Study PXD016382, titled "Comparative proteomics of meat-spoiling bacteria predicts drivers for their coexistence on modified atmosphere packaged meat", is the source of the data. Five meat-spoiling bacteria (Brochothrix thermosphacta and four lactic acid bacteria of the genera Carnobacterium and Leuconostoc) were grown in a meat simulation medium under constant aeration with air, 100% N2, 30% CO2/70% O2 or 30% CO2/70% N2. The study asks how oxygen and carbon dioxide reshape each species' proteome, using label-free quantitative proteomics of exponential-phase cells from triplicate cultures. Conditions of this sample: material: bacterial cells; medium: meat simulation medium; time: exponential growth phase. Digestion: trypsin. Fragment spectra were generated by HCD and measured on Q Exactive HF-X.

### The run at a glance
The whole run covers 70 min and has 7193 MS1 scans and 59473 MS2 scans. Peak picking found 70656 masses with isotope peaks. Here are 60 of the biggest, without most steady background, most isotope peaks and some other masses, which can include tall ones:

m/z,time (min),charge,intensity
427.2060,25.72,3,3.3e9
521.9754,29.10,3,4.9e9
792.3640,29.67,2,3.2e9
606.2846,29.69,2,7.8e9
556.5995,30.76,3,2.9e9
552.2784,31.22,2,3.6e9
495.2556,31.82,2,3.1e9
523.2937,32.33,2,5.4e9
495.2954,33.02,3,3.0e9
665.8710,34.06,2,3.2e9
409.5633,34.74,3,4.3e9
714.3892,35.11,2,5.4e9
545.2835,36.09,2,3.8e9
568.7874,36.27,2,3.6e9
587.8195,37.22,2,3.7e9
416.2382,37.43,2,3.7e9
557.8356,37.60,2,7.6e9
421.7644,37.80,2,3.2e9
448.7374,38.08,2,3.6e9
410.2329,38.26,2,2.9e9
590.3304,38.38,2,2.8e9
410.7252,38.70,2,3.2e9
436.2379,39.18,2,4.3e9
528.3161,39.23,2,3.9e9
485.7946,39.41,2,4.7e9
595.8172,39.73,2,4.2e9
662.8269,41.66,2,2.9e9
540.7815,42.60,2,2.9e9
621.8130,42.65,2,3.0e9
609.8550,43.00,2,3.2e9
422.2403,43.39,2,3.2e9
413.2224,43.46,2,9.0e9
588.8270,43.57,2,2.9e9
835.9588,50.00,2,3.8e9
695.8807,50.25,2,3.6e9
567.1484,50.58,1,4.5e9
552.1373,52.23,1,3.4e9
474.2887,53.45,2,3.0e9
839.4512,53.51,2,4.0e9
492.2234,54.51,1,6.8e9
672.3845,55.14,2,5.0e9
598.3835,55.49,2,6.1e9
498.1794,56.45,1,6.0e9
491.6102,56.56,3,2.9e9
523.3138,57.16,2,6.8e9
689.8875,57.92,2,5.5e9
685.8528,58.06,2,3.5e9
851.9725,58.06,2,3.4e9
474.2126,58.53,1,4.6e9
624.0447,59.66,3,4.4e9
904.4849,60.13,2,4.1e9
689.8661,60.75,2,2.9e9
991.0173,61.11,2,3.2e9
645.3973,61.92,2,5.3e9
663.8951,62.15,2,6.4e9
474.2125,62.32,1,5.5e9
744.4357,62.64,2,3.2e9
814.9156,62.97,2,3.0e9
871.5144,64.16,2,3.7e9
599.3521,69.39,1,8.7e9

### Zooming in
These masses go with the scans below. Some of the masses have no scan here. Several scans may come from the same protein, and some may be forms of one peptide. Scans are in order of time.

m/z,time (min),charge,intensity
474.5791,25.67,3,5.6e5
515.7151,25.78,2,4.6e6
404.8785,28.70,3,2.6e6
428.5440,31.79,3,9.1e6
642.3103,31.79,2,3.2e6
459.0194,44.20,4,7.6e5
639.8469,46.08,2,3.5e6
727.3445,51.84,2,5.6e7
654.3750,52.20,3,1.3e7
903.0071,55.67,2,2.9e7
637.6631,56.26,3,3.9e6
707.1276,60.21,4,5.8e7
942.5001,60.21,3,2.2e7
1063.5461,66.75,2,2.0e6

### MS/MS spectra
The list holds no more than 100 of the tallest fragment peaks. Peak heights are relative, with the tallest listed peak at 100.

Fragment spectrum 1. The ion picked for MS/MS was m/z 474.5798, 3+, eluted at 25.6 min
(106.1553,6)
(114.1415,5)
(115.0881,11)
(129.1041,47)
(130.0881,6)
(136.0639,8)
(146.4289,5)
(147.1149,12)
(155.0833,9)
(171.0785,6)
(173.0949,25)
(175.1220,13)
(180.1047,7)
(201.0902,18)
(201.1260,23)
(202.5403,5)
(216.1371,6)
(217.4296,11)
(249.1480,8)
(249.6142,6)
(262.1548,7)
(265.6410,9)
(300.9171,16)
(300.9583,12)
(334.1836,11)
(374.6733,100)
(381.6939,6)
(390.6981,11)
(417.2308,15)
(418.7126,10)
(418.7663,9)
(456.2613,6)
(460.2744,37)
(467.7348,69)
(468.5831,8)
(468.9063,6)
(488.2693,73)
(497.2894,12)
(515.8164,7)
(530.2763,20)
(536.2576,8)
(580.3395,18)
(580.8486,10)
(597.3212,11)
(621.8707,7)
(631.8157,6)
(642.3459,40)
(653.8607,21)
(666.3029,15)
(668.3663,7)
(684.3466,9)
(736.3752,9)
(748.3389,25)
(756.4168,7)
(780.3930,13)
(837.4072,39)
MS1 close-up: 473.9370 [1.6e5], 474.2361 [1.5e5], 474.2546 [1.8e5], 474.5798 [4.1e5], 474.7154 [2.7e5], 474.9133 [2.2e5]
Peak labels: 175.1220 = y1 +R, 262.1548 = y2 +S, 530.2763 = y5 +GPN, 265.6410 = y5^2+, 780.3930 = y7 +PH[Oxidation], 390.6981 = y7^2+, 837.4072 = y8 +G, 467.7348 = y9^2+ +P, 417.2308 = b3 +RPY, 488.2693 = b4 +A, 642.3459 = b6 +PG, 666.3029 = y6-NH3, 381.6939 = y7-H2O^2+, 460.2744 = a4, 468.9063 = prec-NH3^3+
Proposed sequence: RPYAPGPH[Oxidation]GPNSR (confidence 60%) or RPYAPGP[Oxidation]HGPNSR (confidence 10%)
The fragments leave the site open.

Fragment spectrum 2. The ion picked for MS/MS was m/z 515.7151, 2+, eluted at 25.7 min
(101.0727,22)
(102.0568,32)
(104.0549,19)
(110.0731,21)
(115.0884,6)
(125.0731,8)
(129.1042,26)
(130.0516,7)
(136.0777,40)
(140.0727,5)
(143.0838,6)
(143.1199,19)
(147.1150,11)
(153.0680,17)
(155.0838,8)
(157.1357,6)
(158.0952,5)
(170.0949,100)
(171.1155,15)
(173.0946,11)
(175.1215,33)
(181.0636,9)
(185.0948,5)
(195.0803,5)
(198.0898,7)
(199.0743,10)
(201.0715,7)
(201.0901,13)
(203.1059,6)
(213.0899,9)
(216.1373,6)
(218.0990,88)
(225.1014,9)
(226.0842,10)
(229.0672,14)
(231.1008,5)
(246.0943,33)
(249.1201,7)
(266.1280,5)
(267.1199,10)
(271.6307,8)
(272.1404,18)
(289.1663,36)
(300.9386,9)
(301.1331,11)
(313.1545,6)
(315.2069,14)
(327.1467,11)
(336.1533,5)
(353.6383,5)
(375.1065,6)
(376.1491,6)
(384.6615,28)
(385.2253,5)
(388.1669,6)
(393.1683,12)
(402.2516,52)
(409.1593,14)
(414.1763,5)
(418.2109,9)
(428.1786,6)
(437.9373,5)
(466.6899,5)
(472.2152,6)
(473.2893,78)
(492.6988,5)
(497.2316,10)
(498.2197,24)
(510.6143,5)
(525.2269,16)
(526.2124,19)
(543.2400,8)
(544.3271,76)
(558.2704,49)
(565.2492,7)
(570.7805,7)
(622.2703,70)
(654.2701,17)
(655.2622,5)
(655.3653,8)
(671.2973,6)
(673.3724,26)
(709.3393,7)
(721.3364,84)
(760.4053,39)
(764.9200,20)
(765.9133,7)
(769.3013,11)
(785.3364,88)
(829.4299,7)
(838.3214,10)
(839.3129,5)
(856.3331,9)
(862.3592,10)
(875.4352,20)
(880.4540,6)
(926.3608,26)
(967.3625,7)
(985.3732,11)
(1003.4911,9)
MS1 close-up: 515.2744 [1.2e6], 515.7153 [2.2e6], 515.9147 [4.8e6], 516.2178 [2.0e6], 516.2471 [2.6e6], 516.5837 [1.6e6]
Peak labels: 175.1215 = y1 +R, 418.2109 = y3 +NE, 565.2492 = y4 +M[Oxidation], 622.2703 = y5 +G, 785.3364 = y6 +Y, 393.1683 = y6^2+, 246.0943 = b2 +NM, 409.1593 = b3 +Y, 158.0952 = y1-NH3, 558.2704 = y5-CH4SO, 721.3364 = y6-CH4SO, 384.6615 = y6-NH3^2+, 229.0672 = b2-NH3, 218.0990 = a2, 102.0568 = imm(E), 104.0549 = imm(M), 136.0777 = imm(Y)
Proposed sequence: NMYGM[Oxidation]NER (confidence 98%)

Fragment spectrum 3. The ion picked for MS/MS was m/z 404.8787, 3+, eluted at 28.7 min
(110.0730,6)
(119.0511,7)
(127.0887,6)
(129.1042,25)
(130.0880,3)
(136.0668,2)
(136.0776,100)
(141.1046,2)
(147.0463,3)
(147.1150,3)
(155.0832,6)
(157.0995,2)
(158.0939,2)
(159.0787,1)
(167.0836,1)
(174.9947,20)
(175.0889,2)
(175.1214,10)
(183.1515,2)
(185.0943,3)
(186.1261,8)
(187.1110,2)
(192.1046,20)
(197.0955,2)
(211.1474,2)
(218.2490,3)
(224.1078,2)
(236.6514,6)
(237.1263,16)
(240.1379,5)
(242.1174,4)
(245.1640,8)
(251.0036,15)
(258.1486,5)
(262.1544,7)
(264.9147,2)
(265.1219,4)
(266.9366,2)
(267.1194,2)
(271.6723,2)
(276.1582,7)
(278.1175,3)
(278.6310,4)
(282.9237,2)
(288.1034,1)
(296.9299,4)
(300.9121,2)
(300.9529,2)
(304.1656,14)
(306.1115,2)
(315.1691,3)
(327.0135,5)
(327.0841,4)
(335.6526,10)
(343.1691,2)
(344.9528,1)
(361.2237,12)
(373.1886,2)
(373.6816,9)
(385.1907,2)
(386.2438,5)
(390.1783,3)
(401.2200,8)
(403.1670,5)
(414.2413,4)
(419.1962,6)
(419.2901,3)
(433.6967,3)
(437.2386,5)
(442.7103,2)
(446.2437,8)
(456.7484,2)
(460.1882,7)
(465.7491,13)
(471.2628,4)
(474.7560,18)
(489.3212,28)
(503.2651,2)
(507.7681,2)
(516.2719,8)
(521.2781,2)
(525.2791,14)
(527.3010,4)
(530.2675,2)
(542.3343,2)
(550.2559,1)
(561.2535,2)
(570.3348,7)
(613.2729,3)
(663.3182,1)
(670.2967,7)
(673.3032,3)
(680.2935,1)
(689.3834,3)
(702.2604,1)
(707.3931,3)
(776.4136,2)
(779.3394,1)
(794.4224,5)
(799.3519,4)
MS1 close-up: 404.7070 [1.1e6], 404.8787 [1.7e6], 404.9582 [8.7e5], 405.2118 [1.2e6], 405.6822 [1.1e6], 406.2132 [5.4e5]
Peak labels: 175.1214 = y1 +R, 262.1544 = y2 +S, 361.2237 = y3 +V, 489.3212 = y4 +K, 245.1640 = y4^2+, 707.3931 = y5 +W[Dioxidation], 794.4224 = y6 +S, 446.2437 = y7^2+ +P, 474.7560 = y8^2+ +G, 525.2791 = y9^2+ +T, 265.1219 = b2 +YT, 419.1962 = b4 +GP, 158.0939 = y1-NH3, 236.6514 = y4-NH3^2+, 689.3834 = y5-H2O, 776.4136 = y6-H2O, 437.2386 = y7-H2O^2+, 465.7491 = y8-H2O^2+, 516.2719 = y9-H2O^2+, 237.1263 = a2, 127.0887 = GP-CO internal, 155.0832 = GP internal, 157.0995 = PS-CO internal, 159.0787 = TG internal, 167.0836 = PS-H2O internal, 185.0943 = PS internal, 187.1110 = VS internal, 224.1078 = GPS-H2O internal, 242.1174 = GPS internal, 278.1175 = SW[Dioxidation]-CO internal, 288.1034 = SW[Dioxidation]-H2O internal, 306.1115 = SW[Dioxidation] internal, 403.1670 = PSW[Dioxidation] internal, 460.1882 = GPSW[Dioxidation] internal, 136.0776 = imm(Y)
Proposed sequence: YTGPSW[Dioxidation]KVSR (confidence 90%)

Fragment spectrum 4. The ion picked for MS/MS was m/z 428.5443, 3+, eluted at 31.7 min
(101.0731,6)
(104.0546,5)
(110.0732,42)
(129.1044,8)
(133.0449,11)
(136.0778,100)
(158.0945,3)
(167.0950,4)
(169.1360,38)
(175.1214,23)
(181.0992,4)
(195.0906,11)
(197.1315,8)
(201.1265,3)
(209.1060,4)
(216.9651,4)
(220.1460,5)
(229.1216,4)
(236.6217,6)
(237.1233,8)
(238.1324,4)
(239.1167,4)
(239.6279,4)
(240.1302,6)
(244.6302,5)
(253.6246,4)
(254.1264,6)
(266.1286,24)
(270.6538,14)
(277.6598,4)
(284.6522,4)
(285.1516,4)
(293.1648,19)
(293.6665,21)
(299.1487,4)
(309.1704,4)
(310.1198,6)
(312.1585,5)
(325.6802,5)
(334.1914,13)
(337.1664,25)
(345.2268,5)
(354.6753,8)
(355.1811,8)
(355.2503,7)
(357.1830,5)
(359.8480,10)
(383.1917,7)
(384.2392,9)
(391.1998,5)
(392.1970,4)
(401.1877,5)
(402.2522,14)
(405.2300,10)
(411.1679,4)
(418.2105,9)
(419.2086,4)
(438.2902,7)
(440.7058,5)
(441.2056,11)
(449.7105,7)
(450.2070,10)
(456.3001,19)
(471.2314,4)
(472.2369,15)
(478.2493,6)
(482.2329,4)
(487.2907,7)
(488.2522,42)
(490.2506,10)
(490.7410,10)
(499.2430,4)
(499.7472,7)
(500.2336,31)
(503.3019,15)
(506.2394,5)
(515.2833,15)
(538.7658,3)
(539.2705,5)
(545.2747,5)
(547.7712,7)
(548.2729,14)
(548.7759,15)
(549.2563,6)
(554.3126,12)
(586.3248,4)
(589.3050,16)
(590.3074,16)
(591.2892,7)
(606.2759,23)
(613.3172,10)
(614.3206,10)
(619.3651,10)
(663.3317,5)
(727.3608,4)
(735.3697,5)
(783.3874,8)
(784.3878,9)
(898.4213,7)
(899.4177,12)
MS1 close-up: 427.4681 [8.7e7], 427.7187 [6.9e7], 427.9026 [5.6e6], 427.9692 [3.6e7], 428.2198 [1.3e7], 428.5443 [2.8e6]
Peak labels: 175.1214 = y1 +R, 418.2105 = y3 +NE, 549.2563 = y4 +M, 606.2759 = y5 +G, 384.2392 = b3 +LRN, 515.2833 = b4 +M, 735.3697 = b6 +YG, 158.0945 = y1-NH3, 401.1877 = y3-NH3, 487.2907 = a4, 104.0546 = imm(M), 136.0778 = imm(Y)
Proposed sequence: LRNMYGMNER (confidence 98%)
Another precursor seems to contribute: AGHAYIPVDGHTPSER, 4+, precursor 427.47. Ions: 266.1286 = b3, 337.1664 = b4, 391.1998 = y3, 488.2522 = y4, 500.2336 = b5, 589.3050 = y5, 613.3172 = b6, 783.3874 = y7

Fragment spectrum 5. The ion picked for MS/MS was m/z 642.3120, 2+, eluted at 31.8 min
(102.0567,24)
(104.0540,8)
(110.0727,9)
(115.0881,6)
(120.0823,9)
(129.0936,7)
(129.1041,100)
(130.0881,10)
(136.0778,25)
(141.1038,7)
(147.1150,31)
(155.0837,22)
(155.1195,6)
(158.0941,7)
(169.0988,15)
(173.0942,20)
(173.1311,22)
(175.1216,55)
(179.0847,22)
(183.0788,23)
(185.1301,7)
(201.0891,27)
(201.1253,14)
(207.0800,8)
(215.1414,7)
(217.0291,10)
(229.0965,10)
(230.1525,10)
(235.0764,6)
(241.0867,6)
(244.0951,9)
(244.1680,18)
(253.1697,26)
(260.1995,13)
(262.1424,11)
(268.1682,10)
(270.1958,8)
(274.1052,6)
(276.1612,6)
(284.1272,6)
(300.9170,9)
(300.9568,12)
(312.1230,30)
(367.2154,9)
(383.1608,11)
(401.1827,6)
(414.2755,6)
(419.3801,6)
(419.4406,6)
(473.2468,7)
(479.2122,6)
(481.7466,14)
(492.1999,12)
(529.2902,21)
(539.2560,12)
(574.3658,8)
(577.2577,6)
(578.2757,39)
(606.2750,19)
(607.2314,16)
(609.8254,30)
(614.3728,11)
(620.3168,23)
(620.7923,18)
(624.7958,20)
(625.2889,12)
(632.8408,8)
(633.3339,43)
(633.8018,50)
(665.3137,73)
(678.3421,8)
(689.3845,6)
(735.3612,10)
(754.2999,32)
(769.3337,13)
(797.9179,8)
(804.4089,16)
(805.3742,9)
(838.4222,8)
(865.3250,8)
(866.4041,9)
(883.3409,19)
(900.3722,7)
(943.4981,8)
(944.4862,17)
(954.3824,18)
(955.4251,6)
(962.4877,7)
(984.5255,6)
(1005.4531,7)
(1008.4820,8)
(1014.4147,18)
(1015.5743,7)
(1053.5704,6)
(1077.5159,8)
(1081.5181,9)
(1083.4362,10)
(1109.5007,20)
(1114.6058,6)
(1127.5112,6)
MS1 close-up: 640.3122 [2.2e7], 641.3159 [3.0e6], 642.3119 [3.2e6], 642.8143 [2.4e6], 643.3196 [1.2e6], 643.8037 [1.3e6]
Same neutral mass as scan 4, at another charge and at about the same time. Recurring here: scan 4's b6, y1 and y5.
Peak labels: 175.1216 = y1 +R, 606.2750 = y5, 769.3337 = y6 +Y, 900.3722 = y7 +M, 1014.4147 = y8 +N, 270.1958 = b2 +LR, 678.3421 = b5 +NMY, 735.3612 = b6 +G, 866.4041 = b7 +M, 1109.5007 = b9 +NE, 158.0941 = y1-NH3, 401.1827 = y3-NH3, 883.3409 = y7-NH3, 577.2577 = y9-NH3^2+, 253.1697 = b2-NH3, 367.2154 = b3-NH3, 633.8018 = prec-NH3^2+, 102.0567 = imm(E), 104.0540 = imm(M), 136.0778 = imm(Y)
Proposed sequence: LRNMYGMNER (confidence 99%)

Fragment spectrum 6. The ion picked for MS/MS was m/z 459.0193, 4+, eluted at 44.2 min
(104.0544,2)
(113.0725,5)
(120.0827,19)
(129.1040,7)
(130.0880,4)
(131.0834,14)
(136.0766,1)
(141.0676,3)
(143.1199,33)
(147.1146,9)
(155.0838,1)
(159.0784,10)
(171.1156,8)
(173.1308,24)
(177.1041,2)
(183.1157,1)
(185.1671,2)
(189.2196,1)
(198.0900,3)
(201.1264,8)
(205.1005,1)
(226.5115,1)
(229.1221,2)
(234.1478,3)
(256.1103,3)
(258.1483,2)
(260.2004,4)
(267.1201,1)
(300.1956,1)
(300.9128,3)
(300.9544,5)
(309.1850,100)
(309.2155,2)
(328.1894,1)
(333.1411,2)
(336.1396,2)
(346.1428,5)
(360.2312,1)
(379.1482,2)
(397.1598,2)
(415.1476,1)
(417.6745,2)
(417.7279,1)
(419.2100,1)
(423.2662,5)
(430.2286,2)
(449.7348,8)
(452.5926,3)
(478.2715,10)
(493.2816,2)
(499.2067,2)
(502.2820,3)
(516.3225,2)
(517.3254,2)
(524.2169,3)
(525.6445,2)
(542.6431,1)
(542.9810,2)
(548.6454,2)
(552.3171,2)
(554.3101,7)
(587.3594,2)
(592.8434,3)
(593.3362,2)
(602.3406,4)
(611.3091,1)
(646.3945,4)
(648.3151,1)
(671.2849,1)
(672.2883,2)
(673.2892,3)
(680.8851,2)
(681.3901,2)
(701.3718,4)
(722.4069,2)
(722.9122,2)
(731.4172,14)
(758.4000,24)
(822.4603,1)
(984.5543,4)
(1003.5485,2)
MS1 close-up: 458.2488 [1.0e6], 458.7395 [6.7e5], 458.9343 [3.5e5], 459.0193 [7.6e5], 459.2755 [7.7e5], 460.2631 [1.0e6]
Peak labels: -
Proposed sequence: none found

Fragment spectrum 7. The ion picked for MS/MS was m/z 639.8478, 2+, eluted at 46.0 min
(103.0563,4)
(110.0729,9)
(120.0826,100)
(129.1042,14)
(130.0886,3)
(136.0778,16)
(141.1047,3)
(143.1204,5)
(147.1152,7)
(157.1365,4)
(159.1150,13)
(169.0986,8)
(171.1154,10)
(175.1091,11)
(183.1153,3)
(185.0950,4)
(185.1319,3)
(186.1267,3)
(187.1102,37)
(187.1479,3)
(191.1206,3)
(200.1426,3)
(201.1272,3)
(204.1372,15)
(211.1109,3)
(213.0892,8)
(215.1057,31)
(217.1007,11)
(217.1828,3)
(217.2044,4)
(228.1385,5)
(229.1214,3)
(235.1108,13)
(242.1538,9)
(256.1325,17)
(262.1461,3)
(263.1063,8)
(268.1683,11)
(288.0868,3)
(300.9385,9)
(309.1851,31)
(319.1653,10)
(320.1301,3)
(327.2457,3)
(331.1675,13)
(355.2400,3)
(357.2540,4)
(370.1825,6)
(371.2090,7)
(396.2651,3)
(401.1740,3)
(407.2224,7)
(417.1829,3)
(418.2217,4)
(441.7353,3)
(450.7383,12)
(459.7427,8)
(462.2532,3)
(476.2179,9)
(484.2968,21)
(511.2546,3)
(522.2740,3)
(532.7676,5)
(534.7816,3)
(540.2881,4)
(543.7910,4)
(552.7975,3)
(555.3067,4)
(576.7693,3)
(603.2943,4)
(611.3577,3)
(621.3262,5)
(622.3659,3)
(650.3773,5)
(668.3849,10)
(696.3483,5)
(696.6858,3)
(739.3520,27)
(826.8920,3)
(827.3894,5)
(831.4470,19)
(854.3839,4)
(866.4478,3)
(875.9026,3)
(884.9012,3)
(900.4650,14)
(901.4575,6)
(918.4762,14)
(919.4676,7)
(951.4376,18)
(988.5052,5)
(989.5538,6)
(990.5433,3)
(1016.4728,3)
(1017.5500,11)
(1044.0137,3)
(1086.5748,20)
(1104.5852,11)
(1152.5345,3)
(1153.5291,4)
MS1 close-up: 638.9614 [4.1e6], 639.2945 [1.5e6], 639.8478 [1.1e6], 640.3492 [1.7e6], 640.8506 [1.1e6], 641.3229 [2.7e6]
Peak labels: 175.1091 = y2 +VG, 262.1461 = y3 +S, 371.2090 = b3 +RVD, 484.2968 = b4 +I, 668.3849 = b6 +PS, 831.4470 = b7 +Y, 918.4762 = b8 +S, 459.7427 = b8^2+, 1017.5500 = b9 +V, 1104.5852 = b10 +S, 552.7975 = b10^2+, 650.3773 = b6-H2O, 407.2224 = b7-H2O^2+, 900.4650 = b8-H2O, 901.4575 = b8-NH3, 450.7383 = b8-H2O^2+, 1086.5748 = b10-H2O, 543.7910 = b10-H2O^2+, 989.5538 = a9, 136.0778 = imm(Y)
Proposed sequence: RVDIPSYSVSVG (confidence 99%)

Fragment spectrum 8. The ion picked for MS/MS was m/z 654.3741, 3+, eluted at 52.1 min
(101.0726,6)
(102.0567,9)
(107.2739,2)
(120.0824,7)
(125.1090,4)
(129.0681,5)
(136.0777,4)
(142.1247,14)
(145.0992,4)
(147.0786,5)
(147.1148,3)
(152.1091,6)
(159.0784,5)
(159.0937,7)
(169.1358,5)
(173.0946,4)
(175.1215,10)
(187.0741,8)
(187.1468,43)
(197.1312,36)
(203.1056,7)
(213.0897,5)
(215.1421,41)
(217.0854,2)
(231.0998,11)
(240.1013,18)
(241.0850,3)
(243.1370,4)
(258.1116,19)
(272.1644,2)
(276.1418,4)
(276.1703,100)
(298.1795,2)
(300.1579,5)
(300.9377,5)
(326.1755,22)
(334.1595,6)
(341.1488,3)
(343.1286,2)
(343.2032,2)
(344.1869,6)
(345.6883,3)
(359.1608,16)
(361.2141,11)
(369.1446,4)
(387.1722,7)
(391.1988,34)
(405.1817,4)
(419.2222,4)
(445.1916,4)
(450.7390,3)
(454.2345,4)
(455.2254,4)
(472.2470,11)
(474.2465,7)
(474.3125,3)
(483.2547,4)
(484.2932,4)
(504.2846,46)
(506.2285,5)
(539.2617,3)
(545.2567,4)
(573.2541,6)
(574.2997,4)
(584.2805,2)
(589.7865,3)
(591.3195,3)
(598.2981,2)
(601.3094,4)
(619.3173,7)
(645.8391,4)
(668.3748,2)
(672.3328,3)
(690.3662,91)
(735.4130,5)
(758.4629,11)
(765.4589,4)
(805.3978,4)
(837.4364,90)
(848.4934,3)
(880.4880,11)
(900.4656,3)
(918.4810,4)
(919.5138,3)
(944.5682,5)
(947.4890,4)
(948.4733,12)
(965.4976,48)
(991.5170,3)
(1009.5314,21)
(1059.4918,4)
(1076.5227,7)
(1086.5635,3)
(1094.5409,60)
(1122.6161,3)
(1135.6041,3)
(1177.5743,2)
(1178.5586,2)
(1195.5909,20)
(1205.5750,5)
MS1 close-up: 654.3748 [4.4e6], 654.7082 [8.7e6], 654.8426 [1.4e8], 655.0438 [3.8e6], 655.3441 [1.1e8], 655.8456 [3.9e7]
Compared with scan 7, the neutral mass is about 682.42 Da heavier. Recurring here: that scan's b4, b6 and b8. Shifted by that mass: that scan's y3 to 944.5682 (y9 here).
Peak labels: 175.1215 = y1 +R, 474.3125 = y4 +ISV, 758.4629 = y7 +GQV, 944.5682 = y9 +SV, 484.2932 = b4, 668.3748 = b6 +PS, 918.4810 = b8 +YS, 120.0824 = b2-NH3^2+, 326.1755 = b6-NH3^2+, 900.4656 = b8-H2O, 450.7390 = b8-H2O^2+, 1086.5635 = b10-H2O, 735.4130 = b14-H2O^2+, 101.0726 = imm(Q), 136.0777 = imm(Y)
Proposed sequence: RVDIPSYSVSVGQVISVR (confidence 90%)
Another precursor seems to contribute: LTEQFWLDTR, 2+, precursor 654.84. Ions: 215.1421 = b2, 276.1703 = y2, 344.1869 = b3, 391.1988 = y3, 472.2470 = b4, 504.2846 = y4, 619.3173 = b5, 690.3662 = y5, 805.3978 = b6, 837.4364 = y6, 965.4976 = y7, 1094.5409 = y8, 1195.5909 = y9

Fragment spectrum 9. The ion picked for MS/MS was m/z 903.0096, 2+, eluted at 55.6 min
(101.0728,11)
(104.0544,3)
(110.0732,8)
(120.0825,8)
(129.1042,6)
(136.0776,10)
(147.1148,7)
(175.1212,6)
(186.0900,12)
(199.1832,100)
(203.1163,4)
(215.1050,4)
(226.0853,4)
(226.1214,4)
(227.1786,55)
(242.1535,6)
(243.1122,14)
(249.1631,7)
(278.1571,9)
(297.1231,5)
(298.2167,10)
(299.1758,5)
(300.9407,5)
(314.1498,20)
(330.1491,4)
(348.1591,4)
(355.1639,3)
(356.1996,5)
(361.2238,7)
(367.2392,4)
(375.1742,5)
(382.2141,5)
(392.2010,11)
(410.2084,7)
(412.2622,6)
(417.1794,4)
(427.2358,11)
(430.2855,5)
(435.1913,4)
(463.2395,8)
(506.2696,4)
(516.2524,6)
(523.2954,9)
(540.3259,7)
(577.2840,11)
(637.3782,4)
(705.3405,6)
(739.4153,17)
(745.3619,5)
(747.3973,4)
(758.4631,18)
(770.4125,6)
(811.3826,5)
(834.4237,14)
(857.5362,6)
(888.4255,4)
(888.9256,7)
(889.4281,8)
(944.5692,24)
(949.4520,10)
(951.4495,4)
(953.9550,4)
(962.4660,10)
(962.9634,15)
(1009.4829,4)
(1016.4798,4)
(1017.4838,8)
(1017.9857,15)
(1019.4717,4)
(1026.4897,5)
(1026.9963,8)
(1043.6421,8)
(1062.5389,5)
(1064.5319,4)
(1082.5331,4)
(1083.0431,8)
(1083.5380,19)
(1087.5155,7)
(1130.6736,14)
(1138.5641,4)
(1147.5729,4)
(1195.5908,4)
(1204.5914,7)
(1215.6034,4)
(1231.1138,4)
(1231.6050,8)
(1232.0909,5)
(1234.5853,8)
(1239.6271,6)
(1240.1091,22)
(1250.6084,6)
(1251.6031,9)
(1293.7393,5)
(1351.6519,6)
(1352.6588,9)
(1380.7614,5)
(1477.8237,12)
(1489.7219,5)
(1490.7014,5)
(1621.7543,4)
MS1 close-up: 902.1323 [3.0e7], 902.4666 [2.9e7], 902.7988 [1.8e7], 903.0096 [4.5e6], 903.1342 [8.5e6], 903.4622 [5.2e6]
Compared with scan 8, the neutral mass is about 156.10 Da lighter. The peaks in common include that scan's y1, y7 and y9.
Peak labels: 175.1212 = y1 +R, 361.2238 = y3 +SV, 758.4631 = y7, 857.5362 = y8 +V, 944.5692 = y9 +S, 1043.6421 = y10 +V, 1130.6736 = y11 +S, 1293.7393 = y12 +Y, 1380.7614 = y13 +S, 1477.8237 = y14 +P, 739.4153 = y14^2+, 215.1050 = b2 +VD, 1215.6034 = b12-NH3, 101.0728 = imm(Q), 136.0776 = imm(Y)
Proposed sequence: VDIPSYSVSVGQVISVR (confidence 90%)

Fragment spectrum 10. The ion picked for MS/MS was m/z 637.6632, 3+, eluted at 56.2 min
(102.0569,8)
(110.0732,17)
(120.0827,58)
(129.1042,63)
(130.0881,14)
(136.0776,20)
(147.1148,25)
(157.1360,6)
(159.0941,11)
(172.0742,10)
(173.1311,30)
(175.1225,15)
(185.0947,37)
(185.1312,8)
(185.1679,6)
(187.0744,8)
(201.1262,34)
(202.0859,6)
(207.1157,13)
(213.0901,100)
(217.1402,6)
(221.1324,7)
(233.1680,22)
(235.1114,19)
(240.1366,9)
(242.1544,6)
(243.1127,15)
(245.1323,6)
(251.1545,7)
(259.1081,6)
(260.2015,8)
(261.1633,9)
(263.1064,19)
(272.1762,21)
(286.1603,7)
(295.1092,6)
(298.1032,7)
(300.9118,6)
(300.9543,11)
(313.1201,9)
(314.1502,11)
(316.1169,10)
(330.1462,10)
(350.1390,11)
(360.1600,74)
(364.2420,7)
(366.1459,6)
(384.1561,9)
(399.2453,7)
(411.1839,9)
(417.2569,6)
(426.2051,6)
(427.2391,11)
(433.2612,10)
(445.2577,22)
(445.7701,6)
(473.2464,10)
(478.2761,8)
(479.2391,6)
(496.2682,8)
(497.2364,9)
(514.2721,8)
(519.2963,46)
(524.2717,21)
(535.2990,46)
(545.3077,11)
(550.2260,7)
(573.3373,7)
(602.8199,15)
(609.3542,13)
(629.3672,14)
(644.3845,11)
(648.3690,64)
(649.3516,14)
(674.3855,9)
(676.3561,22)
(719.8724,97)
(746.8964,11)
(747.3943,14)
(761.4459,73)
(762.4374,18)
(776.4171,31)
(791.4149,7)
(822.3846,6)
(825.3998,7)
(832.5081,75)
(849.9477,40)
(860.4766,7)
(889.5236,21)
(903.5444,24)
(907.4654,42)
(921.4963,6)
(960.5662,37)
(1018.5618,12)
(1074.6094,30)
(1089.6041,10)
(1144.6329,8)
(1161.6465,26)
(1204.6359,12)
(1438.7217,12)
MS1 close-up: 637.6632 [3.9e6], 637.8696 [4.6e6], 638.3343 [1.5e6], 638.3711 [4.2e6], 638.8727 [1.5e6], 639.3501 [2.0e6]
Peak labels: 175.1225 = y1 +R, 519.2963 = y5, 889.5236 = y8 +KLE, 1018.5618 = y9 +E, 1089.6041 = y10 +A, 545.3077 = y10^2+, 1204.6359 = y11 +D, 602.8199 = y11^2+, 676.3561 = y12^2+ +F, 719.8724 = y13^2+ +S, 776.4171 = y14^2+ +I, 849.9477 = y15^2+ +F, 907.4654 = y16^2+ +D, 213.0901 = b2 +PD, 360.1600 = b3 +F, 473.2464 = b4 +I, 822.3846 = b7 +SFD, 185.0947 = a2, 316.1169 = DAE internal, 350.1390 = SFD internal, 102.0569 = imm(E), 120.0827 = imm(F)
Proposed sequence: PDFISFDAEKLEGSLSR (confidence 99%)

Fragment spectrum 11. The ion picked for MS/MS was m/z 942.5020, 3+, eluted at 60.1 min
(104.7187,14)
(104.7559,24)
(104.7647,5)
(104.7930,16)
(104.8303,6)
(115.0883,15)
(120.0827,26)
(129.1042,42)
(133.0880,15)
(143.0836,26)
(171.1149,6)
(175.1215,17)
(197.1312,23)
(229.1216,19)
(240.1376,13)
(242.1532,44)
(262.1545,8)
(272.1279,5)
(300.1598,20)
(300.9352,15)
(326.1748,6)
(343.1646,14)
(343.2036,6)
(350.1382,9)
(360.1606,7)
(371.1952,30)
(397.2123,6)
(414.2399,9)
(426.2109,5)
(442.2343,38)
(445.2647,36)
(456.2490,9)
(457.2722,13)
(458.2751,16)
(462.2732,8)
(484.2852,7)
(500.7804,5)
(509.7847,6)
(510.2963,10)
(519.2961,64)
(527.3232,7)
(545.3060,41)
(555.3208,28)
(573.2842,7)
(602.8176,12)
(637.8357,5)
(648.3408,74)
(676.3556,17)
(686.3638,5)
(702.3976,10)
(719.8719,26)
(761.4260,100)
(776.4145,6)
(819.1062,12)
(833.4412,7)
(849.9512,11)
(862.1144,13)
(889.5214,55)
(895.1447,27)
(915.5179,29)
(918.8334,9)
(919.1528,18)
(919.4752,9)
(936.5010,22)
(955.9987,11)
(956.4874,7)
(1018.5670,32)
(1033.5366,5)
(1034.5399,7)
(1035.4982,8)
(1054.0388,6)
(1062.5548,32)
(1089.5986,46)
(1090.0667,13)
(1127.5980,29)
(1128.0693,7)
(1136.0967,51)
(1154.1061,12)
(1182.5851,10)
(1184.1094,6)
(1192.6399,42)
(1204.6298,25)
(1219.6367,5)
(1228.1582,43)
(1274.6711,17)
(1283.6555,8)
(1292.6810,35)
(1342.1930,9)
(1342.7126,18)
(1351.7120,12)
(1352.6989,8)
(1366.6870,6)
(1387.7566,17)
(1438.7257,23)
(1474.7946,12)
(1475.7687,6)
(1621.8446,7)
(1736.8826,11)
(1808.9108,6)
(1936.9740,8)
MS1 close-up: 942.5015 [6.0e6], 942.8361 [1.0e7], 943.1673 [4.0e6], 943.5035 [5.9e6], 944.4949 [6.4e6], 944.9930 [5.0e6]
Against scan 10, the neutral mass is about 914.52 Da heavier. Recurring here: that scan's y10, y10^2+, y11, y11^2+, y12^2+, y13^2+, y14^2+ and y15^2+. Moved by the same mass: that scan's b2 to 1127.5980 (b11 here), b3 to 1274.6711 (b12 here), b4 to 1387.7566 (b13 here), b7 to 1736.8826 (b16 here).
Peak labels: 175.1215 = y1 +R, 262.1545 = y2 +S, 462.2732 = y4 +SL, 519.2961 = y5 +G, 648.3408 = y6 +E, 761.4260 = y7 +L, 889.5214 = y8 +K, 445.2647 = y8^2+, 1018.5670 = y9 +E, 509.7847 = y9^2+, 1089.5986 = y10 +A, 545.3060 = y10^2+, 1204.6298 = y11 +D, 602.8176 = y11^2+, 1351.7120 = y12 +F, 676.3556 = y12^2+, 1438.7257 = y13 +S, 719.8719 = y13^2+, 776.4145 = y14^2+ +I, 849.9512 = y15^2+ +F, 955.9987 = y17^2+ +PD, 1062.5548 = y19^2+ +GR, 1136.0967 = y20^2+ +F, 1192.6399 = y21^2+ +L, 1228.1582 = y22^2+ +A, 1292.6810 = y23^2+ +E, 862.1144 = y23^3+, 895.1447 = y24^3+ +V, 143.0836 = b2 +AA, 242.1532 = b3 +V, 371.1952 = b4 +E, 442.2343 = b5 +A, 555.3208 = b6 +L, 702.3976 = b7 +F, 915.5179 = b9 +GR, 1127.5980 = b11 +PD, 1274.6711 = b12 +F, 637.8357 = b12^2+, 1387.7566 = b13 +I, 1474.7946 = b14 +S, 1621.8446 = b15 +F, 1736.8826 = b16 +D, 1936.9740 = b18 +AE, 1154.1061 = b21^2+ +KLE, 500.7804 = y9-H2O^2+, 1054.0388 = y19-NH3^2+, 1184.1094 = y21-NH3^2+, 1219.6367 = y22-NH3^2+, 115.0883 = a2, 343.2036 = a4, 414.2399 = a5, 527.3232 = a6, 936.5010 = prec-H2O^3+, 171.1149 = AV internal, 229.1216 = VE internal, 300.1598 = AVE internal, 350.1382 = SFD internal, 360.1606 = PDF internal, 120.0827 = imm(F)
Proposed sequence: AAVEALFGRPDFISFDAEKLEGSLSR (confidence 99%)

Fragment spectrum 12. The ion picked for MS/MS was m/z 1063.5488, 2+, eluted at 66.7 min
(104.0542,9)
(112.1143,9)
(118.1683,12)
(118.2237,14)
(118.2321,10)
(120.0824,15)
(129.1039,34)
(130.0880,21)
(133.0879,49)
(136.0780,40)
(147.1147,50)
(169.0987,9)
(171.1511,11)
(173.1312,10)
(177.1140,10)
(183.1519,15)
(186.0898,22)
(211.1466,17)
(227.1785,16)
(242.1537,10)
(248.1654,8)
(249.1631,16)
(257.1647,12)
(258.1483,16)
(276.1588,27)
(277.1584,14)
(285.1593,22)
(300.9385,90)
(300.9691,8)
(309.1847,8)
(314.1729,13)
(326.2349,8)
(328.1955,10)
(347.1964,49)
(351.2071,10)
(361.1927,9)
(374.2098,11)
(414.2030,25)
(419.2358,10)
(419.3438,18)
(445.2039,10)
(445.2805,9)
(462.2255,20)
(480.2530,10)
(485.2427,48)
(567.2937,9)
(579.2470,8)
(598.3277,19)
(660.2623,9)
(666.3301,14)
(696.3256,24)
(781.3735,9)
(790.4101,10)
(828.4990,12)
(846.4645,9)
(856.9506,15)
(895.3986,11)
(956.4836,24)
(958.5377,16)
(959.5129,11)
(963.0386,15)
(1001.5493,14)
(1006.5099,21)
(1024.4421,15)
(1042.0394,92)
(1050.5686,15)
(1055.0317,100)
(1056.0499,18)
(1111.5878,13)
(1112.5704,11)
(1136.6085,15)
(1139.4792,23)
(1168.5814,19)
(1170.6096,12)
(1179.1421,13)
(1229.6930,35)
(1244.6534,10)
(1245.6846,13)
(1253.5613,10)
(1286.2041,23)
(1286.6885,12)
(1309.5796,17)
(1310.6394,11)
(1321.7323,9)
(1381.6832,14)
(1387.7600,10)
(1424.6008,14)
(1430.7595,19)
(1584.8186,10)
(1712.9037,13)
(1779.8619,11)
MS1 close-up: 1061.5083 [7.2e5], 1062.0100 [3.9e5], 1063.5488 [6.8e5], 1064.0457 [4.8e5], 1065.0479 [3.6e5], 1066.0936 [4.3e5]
Peak labels: 147.1147 = y1 +K, 276.1588 = y2 +E, 347.1964 = y3 +A, 462.2255 = y4 +D, 696.3256 = y6 +SF, 956.4836 = y8 +FI, 1381.6832 = y12, 856.9506 = y15^2+ +ALF, 186.0898 = b2 +[Carbamyl]-AA, 285.1593 = b3 +V, 414.2030 = b4 +E, 485.2427 = b5 +A, 598.3277 = b6 +L, 1170.6096 = b11, 1430.7595 = b13 +FI, 129.1039 = y1-H2O, 130.0880 = y1-NH3, 258.1483 = y2-H2O, 257.1647 = a3, 1055.0317 = prec-NH3^2+, 314.1729 = EAL internal, 120.0824 = imm(F)
Proposed sequence: [Carbamyl]-AAVEALFGRPDFISFDAEK (confidence 90%)

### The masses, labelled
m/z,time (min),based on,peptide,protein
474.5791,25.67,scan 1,RPYAPGPH[Oxidation]GPNSR (uncertain),"rpsD, if the peptide is right"
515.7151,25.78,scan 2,NMYGM[Oxidation]NER,rpsD
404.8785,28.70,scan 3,YTGPSW[Dioxidation]KVSR,rpsD
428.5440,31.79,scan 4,LRNMYGMNER,rpsD
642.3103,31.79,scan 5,LRNMYGMNER,rpsD
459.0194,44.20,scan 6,not assigned,-
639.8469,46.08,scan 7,RVDIPSYSVSVG,rpsD
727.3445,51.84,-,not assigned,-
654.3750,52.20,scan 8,RVDIPSYSVSVGQVISVR,rpsD
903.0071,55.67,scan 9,VDIPSYSVSVGQVISVR,rpsD
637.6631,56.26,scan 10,PDFISFDAEKLEGSLSR,rpsD
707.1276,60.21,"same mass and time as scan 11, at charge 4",AAVEALFGRPDFISFDAEKLEGSLSR,rpsD
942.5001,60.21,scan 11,AAVEALFGRPDFISFDAEKLEGSLSR,rpsD
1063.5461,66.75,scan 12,[Carbamyl]-AAVEALFGRPDFISFDAEK,rpsD

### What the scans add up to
- Scans 2, 3, 4, 5, 7, 8, 9, 10, 11 and 12: 9 peptides of Small ribosomal subunit protein uS4 (rpsD, A0A2R8A152). These scans cover residues 4-13, 57-66, 126-143 and 154-179 of its 201 residues. Scan 1 may belong here too.